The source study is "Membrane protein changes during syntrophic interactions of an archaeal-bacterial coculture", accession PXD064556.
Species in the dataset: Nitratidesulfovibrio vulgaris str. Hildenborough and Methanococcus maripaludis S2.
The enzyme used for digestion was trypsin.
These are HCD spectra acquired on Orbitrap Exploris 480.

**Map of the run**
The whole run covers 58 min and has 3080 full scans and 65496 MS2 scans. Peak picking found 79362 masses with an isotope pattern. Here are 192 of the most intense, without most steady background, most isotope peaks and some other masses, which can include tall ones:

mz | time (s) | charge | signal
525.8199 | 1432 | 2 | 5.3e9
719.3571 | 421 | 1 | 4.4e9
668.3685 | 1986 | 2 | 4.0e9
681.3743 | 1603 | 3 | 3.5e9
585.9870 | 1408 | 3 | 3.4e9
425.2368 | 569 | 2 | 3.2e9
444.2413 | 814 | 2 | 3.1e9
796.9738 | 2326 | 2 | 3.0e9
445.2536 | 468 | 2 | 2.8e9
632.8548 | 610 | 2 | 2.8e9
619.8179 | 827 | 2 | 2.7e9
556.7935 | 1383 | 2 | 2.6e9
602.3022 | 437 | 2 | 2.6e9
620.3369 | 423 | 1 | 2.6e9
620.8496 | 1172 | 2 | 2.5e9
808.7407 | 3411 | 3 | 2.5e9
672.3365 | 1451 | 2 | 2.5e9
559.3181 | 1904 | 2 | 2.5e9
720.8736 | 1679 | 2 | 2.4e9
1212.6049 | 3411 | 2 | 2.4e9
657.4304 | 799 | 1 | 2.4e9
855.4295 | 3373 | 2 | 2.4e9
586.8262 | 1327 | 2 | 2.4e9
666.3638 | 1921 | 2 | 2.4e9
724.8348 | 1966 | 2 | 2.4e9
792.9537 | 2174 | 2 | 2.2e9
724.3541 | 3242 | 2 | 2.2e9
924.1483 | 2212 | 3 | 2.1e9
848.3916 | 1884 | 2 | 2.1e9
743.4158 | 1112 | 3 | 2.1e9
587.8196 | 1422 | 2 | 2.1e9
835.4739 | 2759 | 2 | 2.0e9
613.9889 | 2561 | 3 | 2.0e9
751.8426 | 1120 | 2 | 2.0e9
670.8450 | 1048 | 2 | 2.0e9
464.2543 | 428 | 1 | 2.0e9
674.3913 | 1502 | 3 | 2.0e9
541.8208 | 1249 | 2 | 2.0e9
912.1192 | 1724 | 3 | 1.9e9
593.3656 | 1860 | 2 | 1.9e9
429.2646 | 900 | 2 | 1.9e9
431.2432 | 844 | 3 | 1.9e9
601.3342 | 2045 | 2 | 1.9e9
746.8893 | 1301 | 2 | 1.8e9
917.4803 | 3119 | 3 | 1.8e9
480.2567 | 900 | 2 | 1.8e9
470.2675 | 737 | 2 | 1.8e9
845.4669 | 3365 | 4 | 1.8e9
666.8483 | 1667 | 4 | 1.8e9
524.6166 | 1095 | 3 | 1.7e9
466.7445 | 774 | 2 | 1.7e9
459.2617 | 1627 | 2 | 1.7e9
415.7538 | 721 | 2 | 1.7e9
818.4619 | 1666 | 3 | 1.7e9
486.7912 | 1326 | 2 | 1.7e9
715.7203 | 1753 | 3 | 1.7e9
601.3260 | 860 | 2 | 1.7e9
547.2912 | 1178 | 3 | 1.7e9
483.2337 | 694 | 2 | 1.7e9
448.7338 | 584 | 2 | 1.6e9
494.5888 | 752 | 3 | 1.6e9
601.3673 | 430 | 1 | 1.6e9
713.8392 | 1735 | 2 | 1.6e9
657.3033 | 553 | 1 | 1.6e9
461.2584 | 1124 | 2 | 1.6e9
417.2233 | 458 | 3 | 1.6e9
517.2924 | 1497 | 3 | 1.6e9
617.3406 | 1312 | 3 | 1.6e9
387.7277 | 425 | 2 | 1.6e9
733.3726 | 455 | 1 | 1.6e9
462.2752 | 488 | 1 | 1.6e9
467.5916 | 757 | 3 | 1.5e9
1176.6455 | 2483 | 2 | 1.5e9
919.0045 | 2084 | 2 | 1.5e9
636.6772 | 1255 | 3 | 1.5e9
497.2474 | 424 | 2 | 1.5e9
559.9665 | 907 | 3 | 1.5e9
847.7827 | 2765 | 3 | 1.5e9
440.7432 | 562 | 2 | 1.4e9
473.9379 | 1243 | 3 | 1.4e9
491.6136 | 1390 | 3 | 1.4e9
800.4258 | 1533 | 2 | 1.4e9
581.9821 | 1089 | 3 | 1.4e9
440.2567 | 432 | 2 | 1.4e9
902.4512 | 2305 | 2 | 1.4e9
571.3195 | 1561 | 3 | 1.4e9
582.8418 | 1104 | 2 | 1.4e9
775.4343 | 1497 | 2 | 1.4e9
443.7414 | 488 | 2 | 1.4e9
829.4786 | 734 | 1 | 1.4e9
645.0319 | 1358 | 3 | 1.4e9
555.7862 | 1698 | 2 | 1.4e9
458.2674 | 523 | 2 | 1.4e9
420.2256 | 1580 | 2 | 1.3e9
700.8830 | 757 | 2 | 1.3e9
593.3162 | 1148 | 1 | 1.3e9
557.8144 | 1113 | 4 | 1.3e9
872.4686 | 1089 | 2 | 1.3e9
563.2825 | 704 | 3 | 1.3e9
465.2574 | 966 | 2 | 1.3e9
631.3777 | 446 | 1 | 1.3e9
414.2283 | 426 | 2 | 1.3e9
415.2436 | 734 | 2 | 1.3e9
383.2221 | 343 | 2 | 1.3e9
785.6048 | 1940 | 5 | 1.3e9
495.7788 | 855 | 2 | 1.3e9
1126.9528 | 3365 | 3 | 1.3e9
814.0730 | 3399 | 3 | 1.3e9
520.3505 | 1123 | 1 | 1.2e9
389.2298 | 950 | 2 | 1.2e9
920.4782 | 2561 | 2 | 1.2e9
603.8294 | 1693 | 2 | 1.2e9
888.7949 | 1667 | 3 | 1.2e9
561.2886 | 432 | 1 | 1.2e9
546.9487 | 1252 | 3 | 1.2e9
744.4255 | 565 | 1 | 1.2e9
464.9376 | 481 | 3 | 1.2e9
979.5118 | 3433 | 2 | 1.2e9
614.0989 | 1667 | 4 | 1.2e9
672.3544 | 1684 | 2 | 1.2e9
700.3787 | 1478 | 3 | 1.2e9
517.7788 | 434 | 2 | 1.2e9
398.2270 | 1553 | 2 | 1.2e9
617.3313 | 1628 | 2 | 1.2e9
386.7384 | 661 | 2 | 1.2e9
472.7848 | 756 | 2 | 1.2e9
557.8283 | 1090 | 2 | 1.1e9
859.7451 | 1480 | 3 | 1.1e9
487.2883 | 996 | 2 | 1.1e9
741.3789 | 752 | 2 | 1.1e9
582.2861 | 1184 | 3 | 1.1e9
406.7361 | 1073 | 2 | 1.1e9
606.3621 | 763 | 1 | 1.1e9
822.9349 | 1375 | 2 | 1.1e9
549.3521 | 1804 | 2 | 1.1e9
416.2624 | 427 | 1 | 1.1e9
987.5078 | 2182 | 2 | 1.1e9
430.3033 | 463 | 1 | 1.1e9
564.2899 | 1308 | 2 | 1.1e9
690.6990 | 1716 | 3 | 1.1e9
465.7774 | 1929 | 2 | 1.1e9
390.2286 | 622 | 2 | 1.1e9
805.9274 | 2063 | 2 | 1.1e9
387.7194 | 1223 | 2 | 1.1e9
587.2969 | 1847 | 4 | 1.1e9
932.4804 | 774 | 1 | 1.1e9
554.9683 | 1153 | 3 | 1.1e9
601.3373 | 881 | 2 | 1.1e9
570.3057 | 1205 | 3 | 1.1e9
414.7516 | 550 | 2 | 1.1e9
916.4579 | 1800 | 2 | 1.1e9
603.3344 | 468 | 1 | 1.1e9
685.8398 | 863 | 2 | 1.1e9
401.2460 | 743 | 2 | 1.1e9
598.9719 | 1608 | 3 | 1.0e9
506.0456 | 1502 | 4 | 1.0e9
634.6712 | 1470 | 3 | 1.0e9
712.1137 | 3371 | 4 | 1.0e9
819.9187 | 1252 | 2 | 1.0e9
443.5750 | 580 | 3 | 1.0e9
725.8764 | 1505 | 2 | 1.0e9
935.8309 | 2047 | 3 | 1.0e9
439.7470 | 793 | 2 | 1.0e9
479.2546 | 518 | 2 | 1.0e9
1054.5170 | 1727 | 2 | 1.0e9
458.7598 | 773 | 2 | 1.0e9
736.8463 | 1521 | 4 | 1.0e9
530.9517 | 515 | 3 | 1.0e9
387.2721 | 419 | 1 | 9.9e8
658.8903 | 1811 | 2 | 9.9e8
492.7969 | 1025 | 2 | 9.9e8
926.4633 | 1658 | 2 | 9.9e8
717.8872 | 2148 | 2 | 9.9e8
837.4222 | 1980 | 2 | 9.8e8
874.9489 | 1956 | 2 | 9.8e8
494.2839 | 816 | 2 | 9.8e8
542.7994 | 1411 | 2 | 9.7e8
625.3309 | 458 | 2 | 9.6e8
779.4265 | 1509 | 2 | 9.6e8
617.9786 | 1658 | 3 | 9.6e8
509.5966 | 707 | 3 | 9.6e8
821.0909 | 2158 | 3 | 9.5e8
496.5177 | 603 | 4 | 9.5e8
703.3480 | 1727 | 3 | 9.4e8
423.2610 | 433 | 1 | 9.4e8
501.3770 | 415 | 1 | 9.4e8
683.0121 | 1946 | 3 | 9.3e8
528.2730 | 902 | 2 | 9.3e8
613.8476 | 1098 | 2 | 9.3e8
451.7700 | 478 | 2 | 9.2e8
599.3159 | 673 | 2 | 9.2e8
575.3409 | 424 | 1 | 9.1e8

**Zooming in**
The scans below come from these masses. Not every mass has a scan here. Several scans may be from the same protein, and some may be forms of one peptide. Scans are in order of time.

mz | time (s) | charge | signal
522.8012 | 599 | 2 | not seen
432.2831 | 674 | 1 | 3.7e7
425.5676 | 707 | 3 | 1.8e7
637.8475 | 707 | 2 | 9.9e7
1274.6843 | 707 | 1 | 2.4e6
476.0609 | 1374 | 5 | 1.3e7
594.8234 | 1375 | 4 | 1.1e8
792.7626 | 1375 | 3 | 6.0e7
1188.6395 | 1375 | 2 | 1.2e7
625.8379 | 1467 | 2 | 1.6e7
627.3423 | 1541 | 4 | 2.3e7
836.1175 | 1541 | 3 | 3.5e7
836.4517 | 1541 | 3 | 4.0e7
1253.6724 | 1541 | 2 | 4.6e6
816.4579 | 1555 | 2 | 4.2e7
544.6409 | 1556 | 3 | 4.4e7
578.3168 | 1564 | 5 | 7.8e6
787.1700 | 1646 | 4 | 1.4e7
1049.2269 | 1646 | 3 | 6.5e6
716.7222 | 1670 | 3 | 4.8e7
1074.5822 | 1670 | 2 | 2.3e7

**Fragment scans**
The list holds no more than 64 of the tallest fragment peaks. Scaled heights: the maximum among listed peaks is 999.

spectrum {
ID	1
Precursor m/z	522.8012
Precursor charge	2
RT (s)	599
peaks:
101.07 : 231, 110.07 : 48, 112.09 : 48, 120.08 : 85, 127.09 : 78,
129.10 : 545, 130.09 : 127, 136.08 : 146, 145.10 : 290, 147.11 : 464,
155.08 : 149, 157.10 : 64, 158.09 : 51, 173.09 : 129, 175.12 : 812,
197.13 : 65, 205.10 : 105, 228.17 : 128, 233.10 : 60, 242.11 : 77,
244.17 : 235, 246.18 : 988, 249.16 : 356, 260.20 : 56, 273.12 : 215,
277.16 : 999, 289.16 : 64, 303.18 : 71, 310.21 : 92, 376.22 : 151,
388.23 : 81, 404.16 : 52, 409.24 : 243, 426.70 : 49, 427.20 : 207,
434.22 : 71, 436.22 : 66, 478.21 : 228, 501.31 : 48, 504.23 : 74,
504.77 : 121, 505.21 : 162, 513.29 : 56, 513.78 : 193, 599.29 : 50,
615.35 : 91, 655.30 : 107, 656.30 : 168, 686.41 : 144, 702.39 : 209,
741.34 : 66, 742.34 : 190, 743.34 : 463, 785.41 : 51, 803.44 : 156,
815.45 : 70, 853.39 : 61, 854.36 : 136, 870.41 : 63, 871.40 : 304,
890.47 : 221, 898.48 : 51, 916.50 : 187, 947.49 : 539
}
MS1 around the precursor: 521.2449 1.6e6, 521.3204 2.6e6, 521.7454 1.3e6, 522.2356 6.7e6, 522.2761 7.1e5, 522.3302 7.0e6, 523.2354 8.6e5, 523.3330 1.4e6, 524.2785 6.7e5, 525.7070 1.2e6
Putative IDs:
* KTEPVTELK: 0.80
* something unlisted: 0.20
Source protein: CDC48 cell division cycle protein family member (MMP0176, Q6M0U2), if the peptide is right
Annotation: {"129.10": "y1-H2O", "130.09": "y1-NH3", "147.11": "y1", "260.20": "y2", "686.41": "y6", "785.41": "b7", "815.45": "y7", "898.48": "b8", "916.50": "y8"}

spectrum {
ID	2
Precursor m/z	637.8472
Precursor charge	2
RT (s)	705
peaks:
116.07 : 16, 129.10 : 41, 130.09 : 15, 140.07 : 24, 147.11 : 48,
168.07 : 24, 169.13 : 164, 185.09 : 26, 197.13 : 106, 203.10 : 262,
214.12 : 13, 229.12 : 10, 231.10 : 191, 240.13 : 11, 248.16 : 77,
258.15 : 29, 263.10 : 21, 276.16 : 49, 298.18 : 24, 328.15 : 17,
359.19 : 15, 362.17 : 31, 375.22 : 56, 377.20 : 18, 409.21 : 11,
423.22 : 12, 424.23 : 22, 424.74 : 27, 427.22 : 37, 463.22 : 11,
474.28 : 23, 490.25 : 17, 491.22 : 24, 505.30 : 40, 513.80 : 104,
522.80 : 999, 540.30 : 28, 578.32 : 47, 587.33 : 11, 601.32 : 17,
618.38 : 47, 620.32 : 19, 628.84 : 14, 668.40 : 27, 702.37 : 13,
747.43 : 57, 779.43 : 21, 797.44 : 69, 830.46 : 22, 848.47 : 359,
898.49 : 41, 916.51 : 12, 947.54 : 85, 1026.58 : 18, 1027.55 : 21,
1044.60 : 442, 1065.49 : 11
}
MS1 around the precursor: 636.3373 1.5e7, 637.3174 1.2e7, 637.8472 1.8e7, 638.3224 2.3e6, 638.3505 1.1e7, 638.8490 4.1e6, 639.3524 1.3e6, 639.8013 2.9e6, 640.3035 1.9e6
Putative IDs:
* TEPVTELKETK: 0.99
Source protein: CDC48 cell division cycle protein family member (MMP0176, Q6M0U2)
Annotation: {"129.10": "y1-H2O", "130.09": "y1-NH3", "147.11": "y1", "169.13": "int. PV-CO", "197.13": "int. PV", "203.10": "a2", "231.10": "b2", "240.13": "int. KE-H2O", "248.16": "y2", "258.15": "int. KE", "298.18": "int. PVT", "328.15": "b3", "359.19": "y3-H2O", "377.20": "y3", "409.21": "b4-H2O", "424.74": "y7(2+)", "427.22": "b4", "474.28": "y8(2+)", "505.30": "y4", "513.80": "y9-H2O(2+)", "522.80": "y9(2+)", "540.30": "int. PVTEL", "578.32": "y10-H2O(2+)", "587.33": "y10(2+)", "618.38": "y5", "628.84": "parent-H2O(2+)", "668.40": "int. PVTELK", "747.43": "y6", "830.46": "y7-H2O", "848.47": "y7", "898.49": "b8", "947.54": "y8", "1026.58": "y9-H2O", "1044.60": "y9"}

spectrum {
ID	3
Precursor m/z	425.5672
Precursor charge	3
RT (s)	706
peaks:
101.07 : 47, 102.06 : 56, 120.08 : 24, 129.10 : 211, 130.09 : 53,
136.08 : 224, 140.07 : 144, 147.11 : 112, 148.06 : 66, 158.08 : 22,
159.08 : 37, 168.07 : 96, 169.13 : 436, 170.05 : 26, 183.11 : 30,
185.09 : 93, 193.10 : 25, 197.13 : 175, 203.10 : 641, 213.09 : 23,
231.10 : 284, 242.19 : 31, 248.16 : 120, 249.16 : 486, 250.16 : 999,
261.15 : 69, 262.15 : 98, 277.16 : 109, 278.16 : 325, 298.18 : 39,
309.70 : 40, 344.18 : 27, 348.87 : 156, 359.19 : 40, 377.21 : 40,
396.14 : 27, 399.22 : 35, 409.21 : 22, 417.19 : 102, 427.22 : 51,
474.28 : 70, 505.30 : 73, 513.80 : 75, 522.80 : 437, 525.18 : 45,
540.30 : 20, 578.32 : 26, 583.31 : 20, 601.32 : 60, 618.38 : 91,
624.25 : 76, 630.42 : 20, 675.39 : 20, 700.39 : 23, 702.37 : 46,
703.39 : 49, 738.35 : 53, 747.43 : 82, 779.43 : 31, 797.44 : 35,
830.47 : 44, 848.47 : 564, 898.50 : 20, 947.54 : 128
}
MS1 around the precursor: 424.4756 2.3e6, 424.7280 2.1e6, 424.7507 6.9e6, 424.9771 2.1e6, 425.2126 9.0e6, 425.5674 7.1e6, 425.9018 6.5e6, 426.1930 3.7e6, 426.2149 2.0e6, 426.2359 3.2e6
Same neutral mass as scan 2, in a different charge state and at about the same time. Recurring here: that scan's y3, y4, y5, y6, y7, y8, y8(2+) and y9(2+).
Putative IDs:
* TEPVTELKETK: 0.99
Source protein: CDC48 cell division cycle protein family member (MMP0176, Q6M0U2)
Annotation: {"102.06": "Imm-E", "129.10": "y1-H2O", "130.09": "y1-NH3", "147.11": "y1", "203.10": "a2", "213.09": "b2-H2O", "231.10": "b2", "248.16": "y2", "298.18": "int. PVT", "309.70": "y5(2+)", "344.18": "int. TEL", "348.87": "y9(3+)", "359.19": "y3-H2O", "377.21": "y3", "409.21": "b4-H2O", "427.22": "b4", "474.28": "y8(2+)", "505.30": "y4", "513.80": "y9-H2O(2+)", "522.80": "y9(2+)", "540.30": "int. PVTEL", "578.32": "y10-H2O(2+)", "618.38": "y5", "747.43": "y6", "830.47": "y7-H2O", "848.47": "y7", "898.50": "b8", "947.54": "y8"}

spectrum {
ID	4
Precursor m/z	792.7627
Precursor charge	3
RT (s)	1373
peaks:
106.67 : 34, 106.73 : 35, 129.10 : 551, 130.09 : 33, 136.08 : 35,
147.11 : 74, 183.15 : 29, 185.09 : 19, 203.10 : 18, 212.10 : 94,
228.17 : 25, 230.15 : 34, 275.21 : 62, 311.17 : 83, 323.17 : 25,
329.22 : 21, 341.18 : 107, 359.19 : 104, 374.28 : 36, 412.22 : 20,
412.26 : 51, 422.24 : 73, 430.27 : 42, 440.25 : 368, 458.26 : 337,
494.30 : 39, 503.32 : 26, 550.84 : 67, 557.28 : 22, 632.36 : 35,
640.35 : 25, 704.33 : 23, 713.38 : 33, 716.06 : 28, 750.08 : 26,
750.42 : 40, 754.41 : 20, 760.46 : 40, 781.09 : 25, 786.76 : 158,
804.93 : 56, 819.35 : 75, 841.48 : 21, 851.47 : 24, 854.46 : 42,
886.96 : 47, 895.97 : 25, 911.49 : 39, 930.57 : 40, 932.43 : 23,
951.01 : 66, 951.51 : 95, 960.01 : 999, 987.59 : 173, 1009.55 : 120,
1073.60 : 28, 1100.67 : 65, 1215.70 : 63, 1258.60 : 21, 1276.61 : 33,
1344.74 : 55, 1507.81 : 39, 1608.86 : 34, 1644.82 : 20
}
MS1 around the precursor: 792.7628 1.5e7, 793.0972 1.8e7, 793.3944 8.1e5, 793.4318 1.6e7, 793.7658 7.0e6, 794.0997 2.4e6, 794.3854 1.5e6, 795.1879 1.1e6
Putative IDs:
* ETKVPNVTYEDIGGLKEEVKK: 0.99
Source protein: CDC48 cell division cycle protein family member (MMP0176, Q6M0U2)
Annotation: {"129.10": "y1-H2O", "130.09": "y1-NH3", "136.08": "Imm-Y", "147.11": "y1", "203.10": "a2", "212.10": "int. PN", "228.17": "int. KV", "230.15": "int. TK", "275.21": "y2", "311.17": "int. VPN", "329.22": "int. TKV", "341.18": "b3-H2O", "359.19": "b3", "374.28": "y3", "412.22": "int. PNVT", "430.27": "a4", "440.25": "b4-H2O", "458.26": "b4", "494.30": "y9(2+)", "503.32": "y4", "550.84": "y10(2+)", "632.36": "y5", "704.33": "int. PNVTYE", "716.06": "y19(3+)", "750.42": "b7-H2O", "754.41": "y13(2+)", "760.46": "y6", "786.76": "parent-H2O(3+)", "804.93": "y14(2+)", "851.47": "b8-H2O", "854.46": "y15(2+)", "911.49": "y16(2+)", "930.57": "y8", "951.01": "y17-H2O(2+)", "951.51": "y17-NH3(2+)", "960.01": "y17(2+)", "987.59": "y9", "1009.55": "y18(2+)", "1073.60": "y19(2+)", "1100.67": "y10", "1215.70": "y11", "1258.60": "b11-H2O", "1276.61": "b11", "1344.74": "y12", "1507.81": "y13", "1608.86": "y14"}

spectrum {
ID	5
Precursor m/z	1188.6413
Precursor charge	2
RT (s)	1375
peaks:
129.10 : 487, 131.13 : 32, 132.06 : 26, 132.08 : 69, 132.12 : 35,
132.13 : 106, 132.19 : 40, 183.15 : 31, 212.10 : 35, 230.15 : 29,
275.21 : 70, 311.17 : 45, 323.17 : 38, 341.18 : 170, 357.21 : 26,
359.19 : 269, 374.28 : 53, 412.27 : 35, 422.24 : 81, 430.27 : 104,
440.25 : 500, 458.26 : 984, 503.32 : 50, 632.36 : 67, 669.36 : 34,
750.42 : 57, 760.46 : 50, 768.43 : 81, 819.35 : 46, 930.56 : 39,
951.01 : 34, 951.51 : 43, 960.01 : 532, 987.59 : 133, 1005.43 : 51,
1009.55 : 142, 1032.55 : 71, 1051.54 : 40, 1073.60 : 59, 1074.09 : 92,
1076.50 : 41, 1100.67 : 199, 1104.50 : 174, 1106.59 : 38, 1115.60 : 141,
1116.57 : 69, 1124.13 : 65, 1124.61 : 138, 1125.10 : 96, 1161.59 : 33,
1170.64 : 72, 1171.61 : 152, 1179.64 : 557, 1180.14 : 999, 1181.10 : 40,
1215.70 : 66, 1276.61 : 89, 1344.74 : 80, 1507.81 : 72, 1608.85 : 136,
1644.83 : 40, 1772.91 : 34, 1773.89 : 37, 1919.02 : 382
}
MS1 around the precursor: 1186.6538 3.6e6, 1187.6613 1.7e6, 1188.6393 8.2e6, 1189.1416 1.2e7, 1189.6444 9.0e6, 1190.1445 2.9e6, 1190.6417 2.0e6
Same neutral mass as scan 4, in a different charge state and at about the same time. Recurring here: scan 4's y10, y11, y12, y13, y14, y17(2+), y18(2+) and y19(2+).
Putative IDs:
* ETKVPNVTYEDIGGLKEEVKK: 0.99
Source protein: CDC48 cell division cycle protein family member (MMP0176, Q6M0U2)
Annotation: {"129.10": "y1-H2O", "212.10": "int. PN", "230.15": "int. TK", "275.21": "y2", "311.17": "int. VPN", "341.18": "b3-H2O", "357.21": "int. EVK", "359.19": "b3", "374.28": "y3", "430.27": "a4", "440.25": "b4-H2O", "458.26": "b4", "503.32": "y4", "632.36": "y5", "669.36": "b6", "750.42": "b7-H2O", "760.46": "y6", "768.43": "b7", "930.56": "y8", "951.01": "y17-H2O(2+)", "951.51": "y17-NH3(2+)", "960.01": "y17(2+)", "987.59": "y9", "1009.55": "y18(2+)", "1051.54": "b19(2+)", "1073.60": "y19(2+)", "1074.09": "y19(2+) iso1", "1100.67": "y10", "1106.59": "b20-H2O(2+)", "1115.60": "b20(2+)", "1124.13": "y20(2+)", "1161.59": "b10", "1179.64": "parent-H2O(2+)", "1180.14": "parent-NH3(2+)", "1215.70": "y11", "1276.61": "b11", "1344.74": "y12", "1507.81": "y13", "1608.85": "y14", "1919.02": "y17"}

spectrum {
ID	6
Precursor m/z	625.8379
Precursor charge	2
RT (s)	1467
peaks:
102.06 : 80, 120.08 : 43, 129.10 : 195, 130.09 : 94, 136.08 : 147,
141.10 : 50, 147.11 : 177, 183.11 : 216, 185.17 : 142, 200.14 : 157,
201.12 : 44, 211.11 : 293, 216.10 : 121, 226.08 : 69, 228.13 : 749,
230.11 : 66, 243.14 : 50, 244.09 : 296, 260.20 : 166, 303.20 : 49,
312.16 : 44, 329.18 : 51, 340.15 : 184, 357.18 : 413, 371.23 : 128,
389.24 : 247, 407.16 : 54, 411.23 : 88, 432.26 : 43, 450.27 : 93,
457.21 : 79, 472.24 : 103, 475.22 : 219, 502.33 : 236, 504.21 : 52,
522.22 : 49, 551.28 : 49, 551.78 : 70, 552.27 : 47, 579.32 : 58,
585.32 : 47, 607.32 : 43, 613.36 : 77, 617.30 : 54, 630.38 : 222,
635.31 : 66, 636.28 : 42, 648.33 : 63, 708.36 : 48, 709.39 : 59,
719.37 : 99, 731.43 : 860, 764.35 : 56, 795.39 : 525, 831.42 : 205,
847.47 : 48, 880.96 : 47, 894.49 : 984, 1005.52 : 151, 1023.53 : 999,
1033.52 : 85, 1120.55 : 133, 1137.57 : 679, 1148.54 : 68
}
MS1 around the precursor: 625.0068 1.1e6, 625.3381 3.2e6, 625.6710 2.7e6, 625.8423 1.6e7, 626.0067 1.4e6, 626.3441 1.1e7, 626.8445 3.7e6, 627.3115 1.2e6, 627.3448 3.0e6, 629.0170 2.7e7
Putative IDs:
* INEYTQIELK: 0.99
Source protein: CDC48 cell division cycle protein family member (MMP0176, Q6M0U2)
Annotation: {"102.06": "Imm-E", "129.10": "y1-H2O", "130.09": "y1-NH3", "136.08": "Imm-Y", "147.11": "y1", "200.14": "a2", "211.11": "b2-NH3", "216.10": "int. NE-CO", "226.08": "int. NE-H2O", "228.13": "b2", "230.11": "int. TQ", "243.14": "int. IE", "244.09": "int. NE", "260.20": "y2", "329.18": "a3", "340.15": "b3-NH3", "357.18": "b3", "371.23": "y3-H2O", "389.24": "y3", "407.16": "int. NEY", "472.24": "int. TQIE", "502.33": "y4", "522.22": "int. EYTQ", "613.36": "y5-NH3", "630.38": "y5", "731.43": "y6", "894.49": "y7", "1005.52": "y8-H2O", "1023.53": "y8", "1120.55": "y9-NH3", "1137.57": "y9"}

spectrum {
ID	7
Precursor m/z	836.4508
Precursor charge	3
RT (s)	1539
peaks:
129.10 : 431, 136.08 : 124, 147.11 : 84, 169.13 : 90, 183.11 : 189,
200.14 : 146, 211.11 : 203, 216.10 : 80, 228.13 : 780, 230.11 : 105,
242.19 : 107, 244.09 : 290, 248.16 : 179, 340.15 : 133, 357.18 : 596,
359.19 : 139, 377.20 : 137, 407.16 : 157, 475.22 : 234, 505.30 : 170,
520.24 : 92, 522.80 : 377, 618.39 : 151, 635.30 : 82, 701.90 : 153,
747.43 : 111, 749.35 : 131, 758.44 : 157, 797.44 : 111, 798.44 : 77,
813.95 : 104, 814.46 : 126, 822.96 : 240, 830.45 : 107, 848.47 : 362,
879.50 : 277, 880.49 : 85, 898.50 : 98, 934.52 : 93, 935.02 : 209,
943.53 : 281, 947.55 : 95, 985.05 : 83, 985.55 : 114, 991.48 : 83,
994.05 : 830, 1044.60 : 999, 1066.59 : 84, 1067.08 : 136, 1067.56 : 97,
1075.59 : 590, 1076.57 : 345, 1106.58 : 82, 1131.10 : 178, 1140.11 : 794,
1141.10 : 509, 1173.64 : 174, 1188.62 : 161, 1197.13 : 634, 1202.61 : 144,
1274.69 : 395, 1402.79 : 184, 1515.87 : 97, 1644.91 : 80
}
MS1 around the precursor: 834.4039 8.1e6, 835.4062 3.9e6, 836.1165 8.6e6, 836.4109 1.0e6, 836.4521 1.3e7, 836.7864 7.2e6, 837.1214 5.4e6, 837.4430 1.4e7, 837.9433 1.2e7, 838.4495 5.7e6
Putative IDs:
* INEYTQIELKTEPVTELKETK via the M+1 peak: 0.99
Source protein: CDC48 cell division cycle protein family member (MMP0176, Q6M0U2)
Annotation: {"129.10": "y1-H2O", "136.08": "Imm-Y", "147.11": "y1", "200.14": "a2", "211.11": "b2-NH3", "216.10": "int. NE-CO", "228.13": "b2", "230.11": "int. TQ", "242.19": "int. LK", "244.09": "int. NE", "248.16": "y2", "340.15": "b3-NH3", "357.18": "b3", "359.19": "y3-H2O", "377.20": "y3", "407.16": "int. NEY", "505.30": "y4", "520.24": "b4", "522.80": "y9(2+)", "618.39": "y5", "701.90": "y12(2+)", "747.43": "y6", "749.35": "b6", "758.44": "y13(2+)", "813.95": "y14-H2O(2+)", "814.46": "y14-H2O(2+) iso1", "822.96": "y14(2+)", "830.45": "parent-NH3(3+)", "848.47": "y7", "879.50": "y15(2+)", "934.52": "y16-H2O(2+)", "935.02": "y16-NH3(2+)", "943.53": "y16(2+)", "947.55": "y8", "985.05": "y17-H2O(2+)", "985.55": "y17-H2O(2+) iso1", "991.48": "b8", "994.05": "y17(2+)", "1044.60": "y9", "1066.59": "y18-H2O(2+)", "1067.08": "y18-NH3(2+)", "1075.59": "y18(2+)", "1131.10": "y19-H2O(2+)", "1140.11": "y19(2+)", "1173.64": "y10", "1188.62": "y20-NH3(2+)", "1197.13": "y20(2+)", "1274.69": "y11", "1402.79": "y12", "1515.87": "y13", "1644.91": "y14"}

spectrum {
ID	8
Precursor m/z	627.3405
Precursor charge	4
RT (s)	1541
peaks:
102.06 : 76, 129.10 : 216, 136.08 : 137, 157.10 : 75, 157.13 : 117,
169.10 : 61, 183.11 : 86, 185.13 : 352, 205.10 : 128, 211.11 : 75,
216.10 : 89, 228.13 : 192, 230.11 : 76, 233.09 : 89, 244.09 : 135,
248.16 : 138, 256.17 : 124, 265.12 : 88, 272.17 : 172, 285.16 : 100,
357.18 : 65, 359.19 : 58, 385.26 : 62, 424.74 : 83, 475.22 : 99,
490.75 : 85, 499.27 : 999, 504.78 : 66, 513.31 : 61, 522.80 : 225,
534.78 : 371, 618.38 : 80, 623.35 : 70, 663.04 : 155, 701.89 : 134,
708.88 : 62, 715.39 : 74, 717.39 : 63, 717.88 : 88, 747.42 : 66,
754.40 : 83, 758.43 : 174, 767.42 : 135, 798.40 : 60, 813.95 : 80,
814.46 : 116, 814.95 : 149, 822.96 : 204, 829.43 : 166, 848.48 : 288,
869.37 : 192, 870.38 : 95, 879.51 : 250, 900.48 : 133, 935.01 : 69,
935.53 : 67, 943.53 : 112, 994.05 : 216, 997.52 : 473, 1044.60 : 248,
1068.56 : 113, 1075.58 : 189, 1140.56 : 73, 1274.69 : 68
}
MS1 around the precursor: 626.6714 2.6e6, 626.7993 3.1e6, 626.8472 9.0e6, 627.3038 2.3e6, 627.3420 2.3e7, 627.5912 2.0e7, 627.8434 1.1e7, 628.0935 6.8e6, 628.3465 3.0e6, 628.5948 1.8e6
Against scan 2, the neutral mass is about 1231.65 Da heavier. The peaks in common include that scan's y2, y5, y6, y7, y7(2+), y9 and y9(2+).
Putative IDs:
* INEYTQIELKTEPVTELKETK: 0.99
Source protein: CDC48 cell division cycle protein family member (MMP0176, Q6M0U2)
Annotation: {"102.06": "Imm-E", "129.10": "y1-H2O", "136.08": "Imm-Y", "211.11": "b2-NH3", "228.13": "b2", "248.16": "y2", "357.18": "b3", "359.19": "y3-H2O", "424.74": "y7(2+)", "522.80": "y9(2+)", "618.38": "y5", "663.04": "y17(3+)", "701.89": "y12(2+)", "717.39": "y18(3+)", "747.42": "y6", "758.43": "y13(2+)", "813.95": "y14-H2O(2+)", "814.46": "y14-NH3(2+)", "814.95": "y14-NH3(2+) iso1", "822.96": "y14(2+)", "848.48": "y7", "879.51": "y15(2+)", "935.01": "y16-NH3(2+)", "943.53": "y16(2+)", "994.05": "y17(2+)", "1044.60": "y9", "1075.58": "y18(2+)", "1274.69": "y11"}

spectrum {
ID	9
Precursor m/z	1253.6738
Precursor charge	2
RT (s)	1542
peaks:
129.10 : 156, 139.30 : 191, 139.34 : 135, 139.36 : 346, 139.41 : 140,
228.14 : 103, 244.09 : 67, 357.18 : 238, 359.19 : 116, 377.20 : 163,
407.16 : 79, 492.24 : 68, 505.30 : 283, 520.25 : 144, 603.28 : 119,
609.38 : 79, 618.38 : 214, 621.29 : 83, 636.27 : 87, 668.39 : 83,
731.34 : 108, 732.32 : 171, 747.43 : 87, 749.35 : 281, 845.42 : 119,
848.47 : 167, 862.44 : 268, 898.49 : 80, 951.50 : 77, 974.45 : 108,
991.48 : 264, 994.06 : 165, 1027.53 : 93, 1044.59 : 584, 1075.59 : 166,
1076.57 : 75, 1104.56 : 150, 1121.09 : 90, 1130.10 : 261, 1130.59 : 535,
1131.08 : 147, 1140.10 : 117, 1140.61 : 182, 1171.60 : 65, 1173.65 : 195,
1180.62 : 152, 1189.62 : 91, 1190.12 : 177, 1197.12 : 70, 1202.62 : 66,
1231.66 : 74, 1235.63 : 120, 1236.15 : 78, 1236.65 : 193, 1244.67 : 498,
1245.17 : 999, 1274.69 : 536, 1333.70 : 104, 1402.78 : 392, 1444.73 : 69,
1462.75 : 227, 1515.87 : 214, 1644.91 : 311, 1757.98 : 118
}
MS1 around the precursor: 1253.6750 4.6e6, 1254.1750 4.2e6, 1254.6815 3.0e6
The same neutral mass as scan 8, at another charge and at about the same time. The peaks in common include that scan's b3, y5, y6, y7, y9, y11, y17(2+) and y18(2+).
Putative IDs:
* INEYTQIELKTEPVTELKETK: 0.99
Source protein: CDC48 cell division cycle protein family member (MMP0176, Q6M0U2)
Annotation: {"129.10": "y1-H2O", "228.14": "b2", "244.09": "int. NE", "357.18": "b3", "359.19": "y3-H2O", "377.20": "y3", "407.16": "int. NEY", "492.24": "a4", "505.30": "y4", "520.25": "b4", "603.28": "b5-H2O", "618.38": "y5", "621.29": "b5", "731.34": "b6-H2O", "732.32": "b6-NH3", "747.43": "y6", "749.35": "b6", "845.42": "b7-NH3", "848.47": "y7", "862.44": "b7", "974.45": "b8-NH3", "991.48": "b8", "994.06": "y17(2+)", "1044.59": "y9", "1075.59": "y18(2+)", "1076.57": "a9", "1104.56": "b9", "1121.09": "b19-H2O(2+)", "1130.10": "b19(2+)", "1130.59": "b19(2+) iso1", "1140.10": "y19(2+)", "1140.61": "y19(2+) iso1", "1171.60": "b20-H2O(2+)", "1173.65": "y10", "1180.62": "b20(2+)", "1197.12": "y20(2+)", "1244.67": "parent-H2O(2+)", "1245.17": "parent-NH3(2+)", "1274.69": "y11", "1333.70": "b11", "1402.78": "y12", "1444.73": "b12-H2O", "1462.75": "b12", "1515.87": "y13", "1644.91": "y14", "1757.98": "y15"}

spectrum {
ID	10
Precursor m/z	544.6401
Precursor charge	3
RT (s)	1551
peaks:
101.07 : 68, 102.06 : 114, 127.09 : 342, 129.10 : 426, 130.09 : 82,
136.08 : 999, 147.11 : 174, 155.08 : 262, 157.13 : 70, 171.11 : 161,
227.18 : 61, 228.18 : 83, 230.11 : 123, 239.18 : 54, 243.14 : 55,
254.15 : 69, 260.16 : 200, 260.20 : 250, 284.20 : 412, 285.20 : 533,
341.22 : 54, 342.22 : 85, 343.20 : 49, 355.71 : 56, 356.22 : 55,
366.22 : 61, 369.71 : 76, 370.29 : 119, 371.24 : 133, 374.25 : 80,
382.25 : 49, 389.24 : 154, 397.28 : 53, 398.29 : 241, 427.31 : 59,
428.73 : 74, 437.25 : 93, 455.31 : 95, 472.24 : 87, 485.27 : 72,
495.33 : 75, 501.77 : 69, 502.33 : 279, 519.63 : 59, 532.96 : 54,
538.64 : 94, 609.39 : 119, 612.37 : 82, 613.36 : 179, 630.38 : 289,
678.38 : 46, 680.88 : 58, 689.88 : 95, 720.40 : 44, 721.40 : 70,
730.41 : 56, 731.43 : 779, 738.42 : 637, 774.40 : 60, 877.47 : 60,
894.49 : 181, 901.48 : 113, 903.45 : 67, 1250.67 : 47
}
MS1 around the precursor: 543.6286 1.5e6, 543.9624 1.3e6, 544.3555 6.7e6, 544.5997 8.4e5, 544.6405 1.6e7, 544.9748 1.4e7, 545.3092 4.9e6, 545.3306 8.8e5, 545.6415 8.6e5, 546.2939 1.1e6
Against scan 6, the neutral mass is about 381.24 Da heavier. The peaks in common include that scan's y1, y2, y3, y4, y5, y6 and y7. Moved by the same mass: scan 6's b3 to 738.42 (b7 here).
Putative IDs:
* GPVKINEYTQIELK: 0.99
Source protein: CDC48 cell division cycle protein family member (MMP0176, Q6M0U2)
Annotation: {"101.07": "Imm-Q", "102.06": "Imm-E", "127.09": "a2", "129.10": "y1-H2O", "130.09": "y1-NH3", "136.08": "Imm-Y", "147.11": "y1", "155.08": "b2", "230.11": "int. TQ", "243.14": "int. IE", "254.15": "b3", "260.20": "y2", "343.20": "int. TQI", "366.22": "y6(2+)", "369.71": "b7(2+)", "371.24": "y3-H2O", "382.25": "b4", "389.24": "y3", "472.24": "int. TQIE", "485.27": "int. KINE", "495.33": "b5", "501.77": "b9(2+)", "502.33": "y4", "538.64": "parent-H2O(3+)", "612.37": "y5-H2O", "613.36": "y5-NH3", "630.38": "y5", "680.88": "y11-H2O(2+)", "689.88": "y11(2+)", "720.40": "b7-H2O", "721.40": "b7-NH3", "730.41": "y12-H2O(2+)", "731.43": "y6", "738.42": "b7", "877.47": "y7-NH3", "894.49": "y7", "901.48": "b8", "1250.67": "y10"}

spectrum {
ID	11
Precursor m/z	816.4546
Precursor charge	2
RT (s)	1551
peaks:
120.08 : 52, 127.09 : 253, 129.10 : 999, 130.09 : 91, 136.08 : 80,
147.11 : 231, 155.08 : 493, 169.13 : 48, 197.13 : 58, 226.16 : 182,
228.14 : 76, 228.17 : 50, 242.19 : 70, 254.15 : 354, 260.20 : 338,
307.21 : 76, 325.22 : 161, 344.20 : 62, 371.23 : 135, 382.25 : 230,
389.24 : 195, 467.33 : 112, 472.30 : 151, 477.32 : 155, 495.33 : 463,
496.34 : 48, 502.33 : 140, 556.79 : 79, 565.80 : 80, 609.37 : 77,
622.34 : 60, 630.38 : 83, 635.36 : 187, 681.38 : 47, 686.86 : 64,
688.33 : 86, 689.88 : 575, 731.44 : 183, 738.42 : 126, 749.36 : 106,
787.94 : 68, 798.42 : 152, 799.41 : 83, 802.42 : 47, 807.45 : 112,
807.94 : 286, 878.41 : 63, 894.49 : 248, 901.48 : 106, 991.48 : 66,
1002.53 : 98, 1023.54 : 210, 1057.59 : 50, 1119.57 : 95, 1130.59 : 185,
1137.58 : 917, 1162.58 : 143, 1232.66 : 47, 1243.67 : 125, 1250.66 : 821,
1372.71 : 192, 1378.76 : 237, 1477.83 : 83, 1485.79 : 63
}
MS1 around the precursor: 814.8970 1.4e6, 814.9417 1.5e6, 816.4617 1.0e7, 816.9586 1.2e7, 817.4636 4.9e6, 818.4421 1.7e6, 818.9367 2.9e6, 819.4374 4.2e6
Same neutral mass as scan 10, at another charge and at about the same time. The peaks in common include that scan's y2, y3, y4, y5, y6, y7, y10 and y11(2+).
Putative IDs:
* GPVKINEYTQIELK: 0.99
Source protein: CDC48 cell division cycle protein family member (MMP0176, Q6M0U2)
Annotation: {"127.09": "a2", "129.10": "y1-H2O", "130.09": "y1-NH3", "136.08": "Imm-Y", "147.11": "y1", "155.08": "b2", "169.13": "int. PV-CO", "197.13": "int. PV", "226.16": "a3", "228.14": "int. IN", "242.19": "y2-H2O", "254.15": "b3", "260.20": "y2", "325.22": "int. PVK", "371.23": "y3-H2O", "382.25": "b4", "389.24": "y3", "467.33": "a5", "477.32": "b5-H2O", "495.33": "b5", "502.33": "y4", "556.79": "b10-H2O(2+)", "565.80": "b10(2+)", "609.37": "b6", "622.34": "b11(2+)", "630.38": "y5", "686.86": "b12(2+)", "689.88": "y11(2+)", "731.44": "y6", "738.42": "b7", "787.94": "y13(2+)", "807.45": "parent-H2O(2+)", "807.94": "parent-NH3(2+)", "894.49": "y7", "901.48": "b8", "1002.53": "b9", "1023.54": "y8", "1119.57": "y9-H2O", "1130.59": "b10", "1137.58": "y9", "1232.66": "y10-H2O", "1243.67": "b11", "1250.66": "y10", "1372.71": "b12", "1378.76": "y11", "1477.83": "y12", "1485.79": "b13"}

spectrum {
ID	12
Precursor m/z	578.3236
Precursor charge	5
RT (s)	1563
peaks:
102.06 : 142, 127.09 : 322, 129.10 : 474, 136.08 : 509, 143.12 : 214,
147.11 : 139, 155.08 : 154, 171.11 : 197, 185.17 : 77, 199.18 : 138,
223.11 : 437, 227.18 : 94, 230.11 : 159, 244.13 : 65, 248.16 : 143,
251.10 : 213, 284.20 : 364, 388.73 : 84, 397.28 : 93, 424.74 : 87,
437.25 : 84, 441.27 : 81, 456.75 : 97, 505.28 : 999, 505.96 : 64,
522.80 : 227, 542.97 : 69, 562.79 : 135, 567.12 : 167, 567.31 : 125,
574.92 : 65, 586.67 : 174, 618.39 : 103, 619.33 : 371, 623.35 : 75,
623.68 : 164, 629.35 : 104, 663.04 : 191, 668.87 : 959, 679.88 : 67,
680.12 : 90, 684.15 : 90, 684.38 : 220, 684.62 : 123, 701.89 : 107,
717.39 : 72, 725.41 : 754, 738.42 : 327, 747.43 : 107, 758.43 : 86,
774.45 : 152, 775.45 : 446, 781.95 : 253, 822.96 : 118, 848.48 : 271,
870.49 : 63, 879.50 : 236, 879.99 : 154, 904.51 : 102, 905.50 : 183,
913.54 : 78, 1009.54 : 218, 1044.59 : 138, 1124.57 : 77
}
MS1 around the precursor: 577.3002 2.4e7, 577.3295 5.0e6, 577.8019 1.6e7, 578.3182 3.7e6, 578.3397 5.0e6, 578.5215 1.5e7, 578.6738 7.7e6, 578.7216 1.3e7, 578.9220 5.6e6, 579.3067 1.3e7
Against scan 9, the neutral mass is about 381.25 Da heavier. Recurring here: scan 9's y5, y6, y7 and y9. Shifted by that mass: scan 9's b3 to 738.42 (b7 here).
Putative IDs:
* GPVKINEYTQIELKTEPVTELKETK: 0.99
Source protein: CDC48 cell division cycle protein family member (MMP0176, Q6M0U2)
Annotation: {"102.06": "Imm-E", "127.09": "a2", "129.10": "y1-H2O", "136.08": "Imm-Y", "147.11": "y1", "155.08": "b2", "248.16": "y2", "424.74": "y7(2+)", "505.96": "y13(3+)", "522.80": "y9(2+)", "574.92": "parent-NH3(5+)", "586.67": "y15(3+)", "618.39": "y5", "629.35": "y16(3+)", "663.04": "y17(3+)", "701.89": "y12(2+)", "717.39": "y18(3+)", "738.42": "b7", "747.43": "y6", "758.43": "y13(2+)", "822.96": "y14(2+)", "848.48": "y7", "870.49": "y15-H2O(2+)", "879.50": "y15(2+)", "1044.59": "y9"}
Probable second peptide in the scan: GLLIVLDPHNSEVAKK (3+), giving b2 171.11, b3 284.20, b4 397.28, y9 1009.54, y10 1124.57

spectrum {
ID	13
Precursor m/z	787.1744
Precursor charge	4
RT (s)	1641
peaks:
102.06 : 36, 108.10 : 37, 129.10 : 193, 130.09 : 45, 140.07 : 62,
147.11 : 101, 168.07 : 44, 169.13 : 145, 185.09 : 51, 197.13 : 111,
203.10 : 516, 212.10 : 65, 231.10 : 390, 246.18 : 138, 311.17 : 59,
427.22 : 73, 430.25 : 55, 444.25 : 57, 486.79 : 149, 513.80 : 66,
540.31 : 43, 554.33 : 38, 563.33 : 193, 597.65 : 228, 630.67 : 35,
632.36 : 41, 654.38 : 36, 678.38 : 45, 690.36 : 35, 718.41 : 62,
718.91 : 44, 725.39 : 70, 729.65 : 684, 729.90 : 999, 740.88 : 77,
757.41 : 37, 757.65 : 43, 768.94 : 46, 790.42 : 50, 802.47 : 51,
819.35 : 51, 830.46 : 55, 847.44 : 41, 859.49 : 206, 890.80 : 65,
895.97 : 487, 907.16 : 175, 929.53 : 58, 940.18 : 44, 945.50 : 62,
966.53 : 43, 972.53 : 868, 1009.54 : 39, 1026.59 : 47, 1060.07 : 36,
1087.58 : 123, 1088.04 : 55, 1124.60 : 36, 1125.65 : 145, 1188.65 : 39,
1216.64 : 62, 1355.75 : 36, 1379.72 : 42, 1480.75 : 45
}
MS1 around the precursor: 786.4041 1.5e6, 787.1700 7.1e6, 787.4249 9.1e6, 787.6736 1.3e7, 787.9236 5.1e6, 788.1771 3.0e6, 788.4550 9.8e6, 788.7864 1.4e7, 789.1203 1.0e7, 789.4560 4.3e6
Compared with scan 2, this peptide measures about 1870.99 Da heavier. Shared peaks include scan 2's b2, b4 and y1.
Putative IDs:
* TEPVTELKETKVPNVTYEDIGGLKEEVK: 0.99
Source protein: CDC48 cell division cycle protein family member (MMP0176, Q6M0U2)
Annotation: {"102.06": "Imm-E", "129.10": "y1-H2O", "130.09": "y1-NH3", "147.11": "y1", "169.13": "int. PV-CO", "197.13": "int. PV", "203.10": "a2", "212.10": "int. PN", "231.10": "b2", "246.18": "y2", "311.17": "int. VPN", "427.22": "b4", "430.25": "y8(2+)", "486.79": "y9(2+)", "540.31": "int. PVTEL", "597.65": "y16(3+)", "630.67": "y17(3+)", "632.36": "y5", "678.38": "b12(2+)", "690.36": "y12(2+)", "729.65": "y26(4+)", "729.90": "y26(4+) iso1", "740.88": "y13(2+)", "790.42": "y14(2+)", "802.47": "y7", "830.46": "y22(3+)", "847.44": "y15(2+)", "859.49": "y8", "895.97": "y16(2+)", "907.16": "y24(3+)", "940.18": "y25(3+)", "945.50": "y17(2+)", "972.53": "y26(3+)", "1009.54": "y18(2+)", "1060.07": "y19(2+)", "1124.60": "y20(2+)", "1188.65": "y21(2+)", "1216.64": "y11", "1355.75": "b12", "1379.72": "y12", "1480.75": "y13"}

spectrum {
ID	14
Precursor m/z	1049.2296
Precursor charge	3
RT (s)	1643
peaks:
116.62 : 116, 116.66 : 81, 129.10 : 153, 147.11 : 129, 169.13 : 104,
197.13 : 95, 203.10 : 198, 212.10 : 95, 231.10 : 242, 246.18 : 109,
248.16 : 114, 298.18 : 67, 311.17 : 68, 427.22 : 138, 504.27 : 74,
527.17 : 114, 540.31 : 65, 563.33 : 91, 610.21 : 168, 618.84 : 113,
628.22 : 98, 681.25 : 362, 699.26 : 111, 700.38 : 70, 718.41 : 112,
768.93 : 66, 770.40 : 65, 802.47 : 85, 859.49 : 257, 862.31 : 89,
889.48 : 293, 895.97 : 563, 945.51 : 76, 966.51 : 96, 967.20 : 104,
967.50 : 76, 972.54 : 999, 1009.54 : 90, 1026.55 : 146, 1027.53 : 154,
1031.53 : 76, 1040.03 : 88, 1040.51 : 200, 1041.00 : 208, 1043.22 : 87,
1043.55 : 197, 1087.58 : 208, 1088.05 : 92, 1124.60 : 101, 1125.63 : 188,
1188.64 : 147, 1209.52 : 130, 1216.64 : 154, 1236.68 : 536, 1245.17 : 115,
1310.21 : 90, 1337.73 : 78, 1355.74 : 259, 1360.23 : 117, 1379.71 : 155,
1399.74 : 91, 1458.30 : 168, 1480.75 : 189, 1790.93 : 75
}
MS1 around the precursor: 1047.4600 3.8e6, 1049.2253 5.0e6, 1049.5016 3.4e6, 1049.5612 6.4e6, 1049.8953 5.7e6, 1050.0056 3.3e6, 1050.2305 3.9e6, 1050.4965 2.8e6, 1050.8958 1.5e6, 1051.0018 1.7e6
The same neutral mass as scan 13, in a different charge state and at about the same time. Recurring here: scan 13's y11, y12, y13, y16(2+), y17(2+), y18(2+), y20(2+) and y21(2+).
Putative IDs:
* TEPVTELKETKVPNVTYEDIGGLKEEVK: 0.99
Source protein: CDC48 cell division cycle protein family member (MMP0176, Q6M0U2)
Annotation: {"129.10": "y1-H2O", "147.11": "y1", "169.13": "int. PV-CO", "197.13": "int. PV", "203.10": "a2", "212.10": "int. PN", "231.10": "b2", "246.18": "y2", "298.18": "int. PVT", "311.17": "int. VPN", "427.22": "b4", "504.27": "y4", "540.31": "int. PVTEL", "770.40": "b7", "802.47": "y7", "859.49": "y8", "895.97": "y16(2+)", "945.51": "y17(2+)", "1009.54": "y18(2+)", "1027.53": "b9", "1043.22": "parent-H2O(3+)", "1043.55": "parent-NH3(3+)", "1124.60": "y20(2+)", "1188.64": "y21(2+)", "1216.64": "y11", "1236.68": "y22-NH3(2+)", "1245.17": "y22(2+)", "1337.73": "b12-H2O", "1355.74": "b12", "1360.23": "y24(2+)", "1379.71": "y12", "1458.30": "y26(2+)", "1480.75": "y13", "1790.93": "y16"}

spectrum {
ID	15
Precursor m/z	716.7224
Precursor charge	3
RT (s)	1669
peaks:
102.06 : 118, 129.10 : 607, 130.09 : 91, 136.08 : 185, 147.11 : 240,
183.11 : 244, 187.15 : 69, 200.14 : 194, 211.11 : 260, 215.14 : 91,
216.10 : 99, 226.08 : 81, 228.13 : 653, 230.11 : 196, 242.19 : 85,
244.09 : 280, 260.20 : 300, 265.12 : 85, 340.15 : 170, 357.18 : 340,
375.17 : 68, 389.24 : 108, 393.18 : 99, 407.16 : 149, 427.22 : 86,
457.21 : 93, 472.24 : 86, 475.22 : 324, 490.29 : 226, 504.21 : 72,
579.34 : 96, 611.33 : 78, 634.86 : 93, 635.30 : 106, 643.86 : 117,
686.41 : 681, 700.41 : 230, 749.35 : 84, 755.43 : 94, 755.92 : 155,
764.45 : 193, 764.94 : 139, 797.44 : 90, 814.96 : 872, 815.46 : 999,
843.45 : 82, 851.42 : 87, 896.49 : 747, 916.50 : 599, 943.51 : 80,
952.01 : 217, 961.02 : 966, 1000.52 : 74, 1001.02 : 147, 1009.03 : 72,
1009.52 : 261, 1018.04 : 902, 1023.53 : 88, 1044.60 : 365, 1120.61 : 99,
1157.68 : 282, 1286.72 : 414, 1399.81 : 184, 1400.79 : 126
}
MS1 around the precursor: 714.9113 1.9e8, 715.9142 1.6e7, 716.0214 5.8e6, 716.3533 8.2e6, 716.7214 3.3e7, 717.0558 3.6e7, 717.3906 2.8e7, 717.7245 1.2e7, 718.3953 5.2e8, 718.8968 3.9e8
Compared with scan 8, this peptide measures about 358.19 Da lighter. Recurring here: scan 8's b2 and b3. Moved by the same mass: scan 8's y5 to 260.20 (y2 here), y6 to 389.24 (y3 here), y7 to 490.29 (y4 here), y9 to 686.41 (y6 here), y11 to 916.50 (y8 here).
Putative IDs:
* INEYTQIELKTEPVTELK: 0.99
Source protein: CDC48 cell division cycle protein family member (MMP0176, Q6M0U2)
Annotation: {"102.06": "Imm-E", "129.10": "y1-H2O", "130.09": "y1-NH3", "136.08": "Imm-Y", "147.11": "y1", "200.14": "a2", "211.11": "b2-NH3", "216.10": "int. NE-CO", "226.08": "int. NE-H2O", "228.13": "b2", "230.11": "int. TQ", "242.19": "y2-H2O", "244.09": "int. NE", "260.20": "y2", "265.12": "int. YT", "340.15": "b3-NH3", "357.18": "b3", "375.17": "int. YTQ-H2O", "389.24": "y3", "393.18": "int. YTQ", "407.16": "int. NEY", "427.22": "int. TEPV", "472.24": "int. TQIE", "490.29": "y4", "579.34": "y10(2+)", "634.86": "y11-H2O(2+)", "643.86": "y11(2+)", "686.41": "y6", "700.41": "y12(2+)", "749.35": "b6", "755.43": "y13-H2O(2+)", "755.92": "y13-NH3(2+)", "797.44": "y7-H2O", "814.96": "y14(2+)", "815.46": "y14(2+) iso1", "896.49": "y15(2+)", "916.50": "y8", "952.01": "y16-H2O(2+)", "961.02": "y16(2+)", "1009.03": "y17-H2O(2+)", "1009.52": "y17-NH3(2+)", "1018.04": "y17(2+)", "1044.60": "y9", "1157.68": "y10", "1286.72": "y11", "1399.81": "y12"}

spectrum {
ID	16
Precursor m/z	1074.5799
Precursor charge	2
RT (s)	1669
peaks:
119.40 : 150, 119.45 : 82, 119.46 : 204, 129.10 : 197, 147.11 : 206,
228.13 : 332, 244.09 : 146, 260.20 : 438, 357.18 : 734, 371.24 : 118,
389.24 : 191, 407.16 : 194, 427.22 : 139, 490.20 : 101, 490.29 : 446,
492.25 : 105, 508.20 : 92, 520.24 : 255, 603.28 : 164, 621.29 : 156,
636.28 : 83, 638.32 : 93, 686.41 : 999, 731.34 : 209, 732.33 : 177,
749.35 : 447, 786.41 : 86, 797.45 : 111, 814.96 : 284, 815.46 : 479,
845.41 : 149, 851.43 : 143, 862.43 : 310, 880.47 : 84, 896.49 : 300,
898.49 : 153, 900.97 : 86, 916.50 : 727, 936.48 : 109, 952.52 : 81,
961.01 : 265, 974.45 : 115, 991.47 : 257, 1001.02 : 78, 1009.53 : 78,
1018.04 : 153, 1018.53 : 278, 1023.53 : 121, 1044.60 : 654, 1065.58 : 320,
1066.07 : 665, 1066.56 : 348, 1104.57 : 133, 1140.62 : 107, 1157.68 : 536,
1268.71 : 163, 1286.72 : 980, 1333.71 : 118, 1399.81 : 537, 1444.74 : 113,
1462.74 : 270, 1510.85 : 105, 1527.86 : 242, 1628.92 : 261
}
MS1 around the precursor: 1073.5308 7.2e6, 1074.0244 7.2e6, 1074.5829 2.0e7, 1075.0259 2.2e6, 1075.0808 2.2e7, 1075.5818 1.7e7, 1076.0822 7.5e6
Same neutral mass as scan 15, in a different charge state and at about the same time. Recurring here: that scan's y9, y10, y11, y12, y14(2+), y15(2+), y16(2+) and y17(2+).
Putative IDs:
* INEYTQIELKTEPVTELK: 0.99
Source protein: CDC48 cell division cycle protein family member (MMP0176, Q6M0U2)
Annotation: {"129.10": "y1-H2O", "147.11": "y1", "228.13": "b2", "244.09": "int. NE", "260.20": "y2", "357.18": "b3", "389.24": "y3", "407.16": "int. NEY", "427.22": "int. TEPV", "490.29": "y4", "492.25": "a4", "520.24": "b4", "603.28": "b5-H2O", "621.29": "b5", "686.41": "y6", "731.34": "b6-H2O", "732.33": "b6-NH3", "749.35": "b6", "797.45": "y7-H2O", "814.96": "y14(2+)", "815.46": "y7", "845.41": "b7-NH3", "862.43": "b7", "896.49": "y15(2+)", "898.49": "y8-H2O", "916.50": "y8", "961.01": "y16(2+)", "974.45": "b8-NH3", "991.47": "b8", "1009.53": "y17-NH3(2+)", "1018.04": "y17(2+)", "1044.60": "y9", "1065.58": "parent-H2O(2+)", "1066.07": "parent-NH3(2+)", "1104.57": "b9", "1157.68": "y10", "1268.71": "y11-H2O", "1286.72": "y11", "1333.71": "b11", "1399.81": "y12", "1444.74": "b12-H2O", "1462.74": "b12", "1510.85": "y13-NH3", "1527.86": "y13", "1628.92": "y14"}

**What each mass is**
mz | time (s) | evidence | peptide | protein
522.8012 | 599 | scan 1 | KTEPVTELK (uncertain) | CDC48 cell division cycle protein family member (Q6M0U2), if the peptide is right
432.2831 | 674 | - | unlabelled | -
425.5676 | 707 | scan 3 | TEPVTELKETK | CDC48 cell division cycle protein family member (Q6M0U2)
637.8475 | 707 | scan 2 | TEPVTELKETK | CDC48 cell division cycle protein family member (Q6M0U2)
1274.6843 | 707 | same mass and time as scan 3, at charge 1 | TEPVTELKETK | CDC48 cell division cycle protein family member (Q6M0U2)
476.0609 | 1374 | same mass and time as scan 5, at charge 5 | ETKVPNVTYEDIGGLKEEVKK | CDC48 cell division cycle protein family member (Q6M0U2)
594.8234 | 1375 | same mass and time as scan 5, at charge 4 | ETKVPNVTYEDIGGLKEEVKK | CDC48 cell division cycle protein family member (Q6M0U2)
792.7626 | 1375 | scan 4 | ETKVPNVTYEDIGGLKEEVKK | CDC48 cell division cycle protein family member (Q6M0U2)
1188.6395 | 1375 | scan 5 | ETKVPNVTYEDIGGLKEEVKK | CDC48 cell division cycle protein family member (Q6M0U2)
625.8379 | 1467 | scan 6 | INEYTQIELK | CDC48 cell division cycle protein family member (Q6M0U2)
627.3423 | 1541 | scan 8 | INEYTQIELKTEPVTELKETK | CDC48 cell division cycle protein family member (Q6M0U2)
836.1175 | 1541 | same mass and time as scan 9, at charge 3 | INEYTQIELKTEPVTELKETK | CDC48 cell division cycle protein family member (Q6M0U2)
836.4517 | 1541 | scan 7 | INEYTQIELKTEPVTELKETK via the M+1 peak | CDC48 cell division cycle protein family member (Q6M0U2)
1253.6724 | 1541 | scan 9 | INEYTQIELKTEPVTELKETK | CDC48 cell division cycle protein family member (Q6M0U2)
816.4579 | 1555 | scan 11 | GPVKINEYTQIELK | CDC48 cell division cycle protein family member (Q6M0U2)
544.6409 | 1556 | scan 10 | GPVKINEYTQIELK | CDC48 cell division cycle protein family member (Q6M0U2)
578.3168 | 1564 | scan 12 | GPVKINEYTQIELKTEPVTELKETK | CDC48 cell division cycle protein family member (Q6M0U2)
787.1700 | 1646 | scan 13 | TEPVTELKETKVPNVTYEDIGGLKEEVK | CDC48 cell division cycle protein family member (Q6M0U2)
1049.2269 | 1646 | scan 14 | TEPVTELKETKVPNVTYEDIGGLKEEVK | CDC48 cell division cycle protein family member (Q6M0U2)
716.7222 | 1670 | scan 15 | INEYTQIELKTEPVTELK | CDC48 cell division cycle protein family member (Q6M0U2)
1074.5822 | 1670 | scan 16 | INEYTQIELKTEPVTELK | CDC48 cell division cycle protein family member (Q6M0U2)

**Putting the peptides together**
- Scans 2, 3, 4, 5, 6, 7, 8, 9, 10, 11, 12, 13, 14, 15 and 16: 8 peptides of CDC48 cell division cycle protein family member (MMP0176, Q6M0U2). These scans cover residues 146-188 of its 788 residues. Scan 1 may belong here too.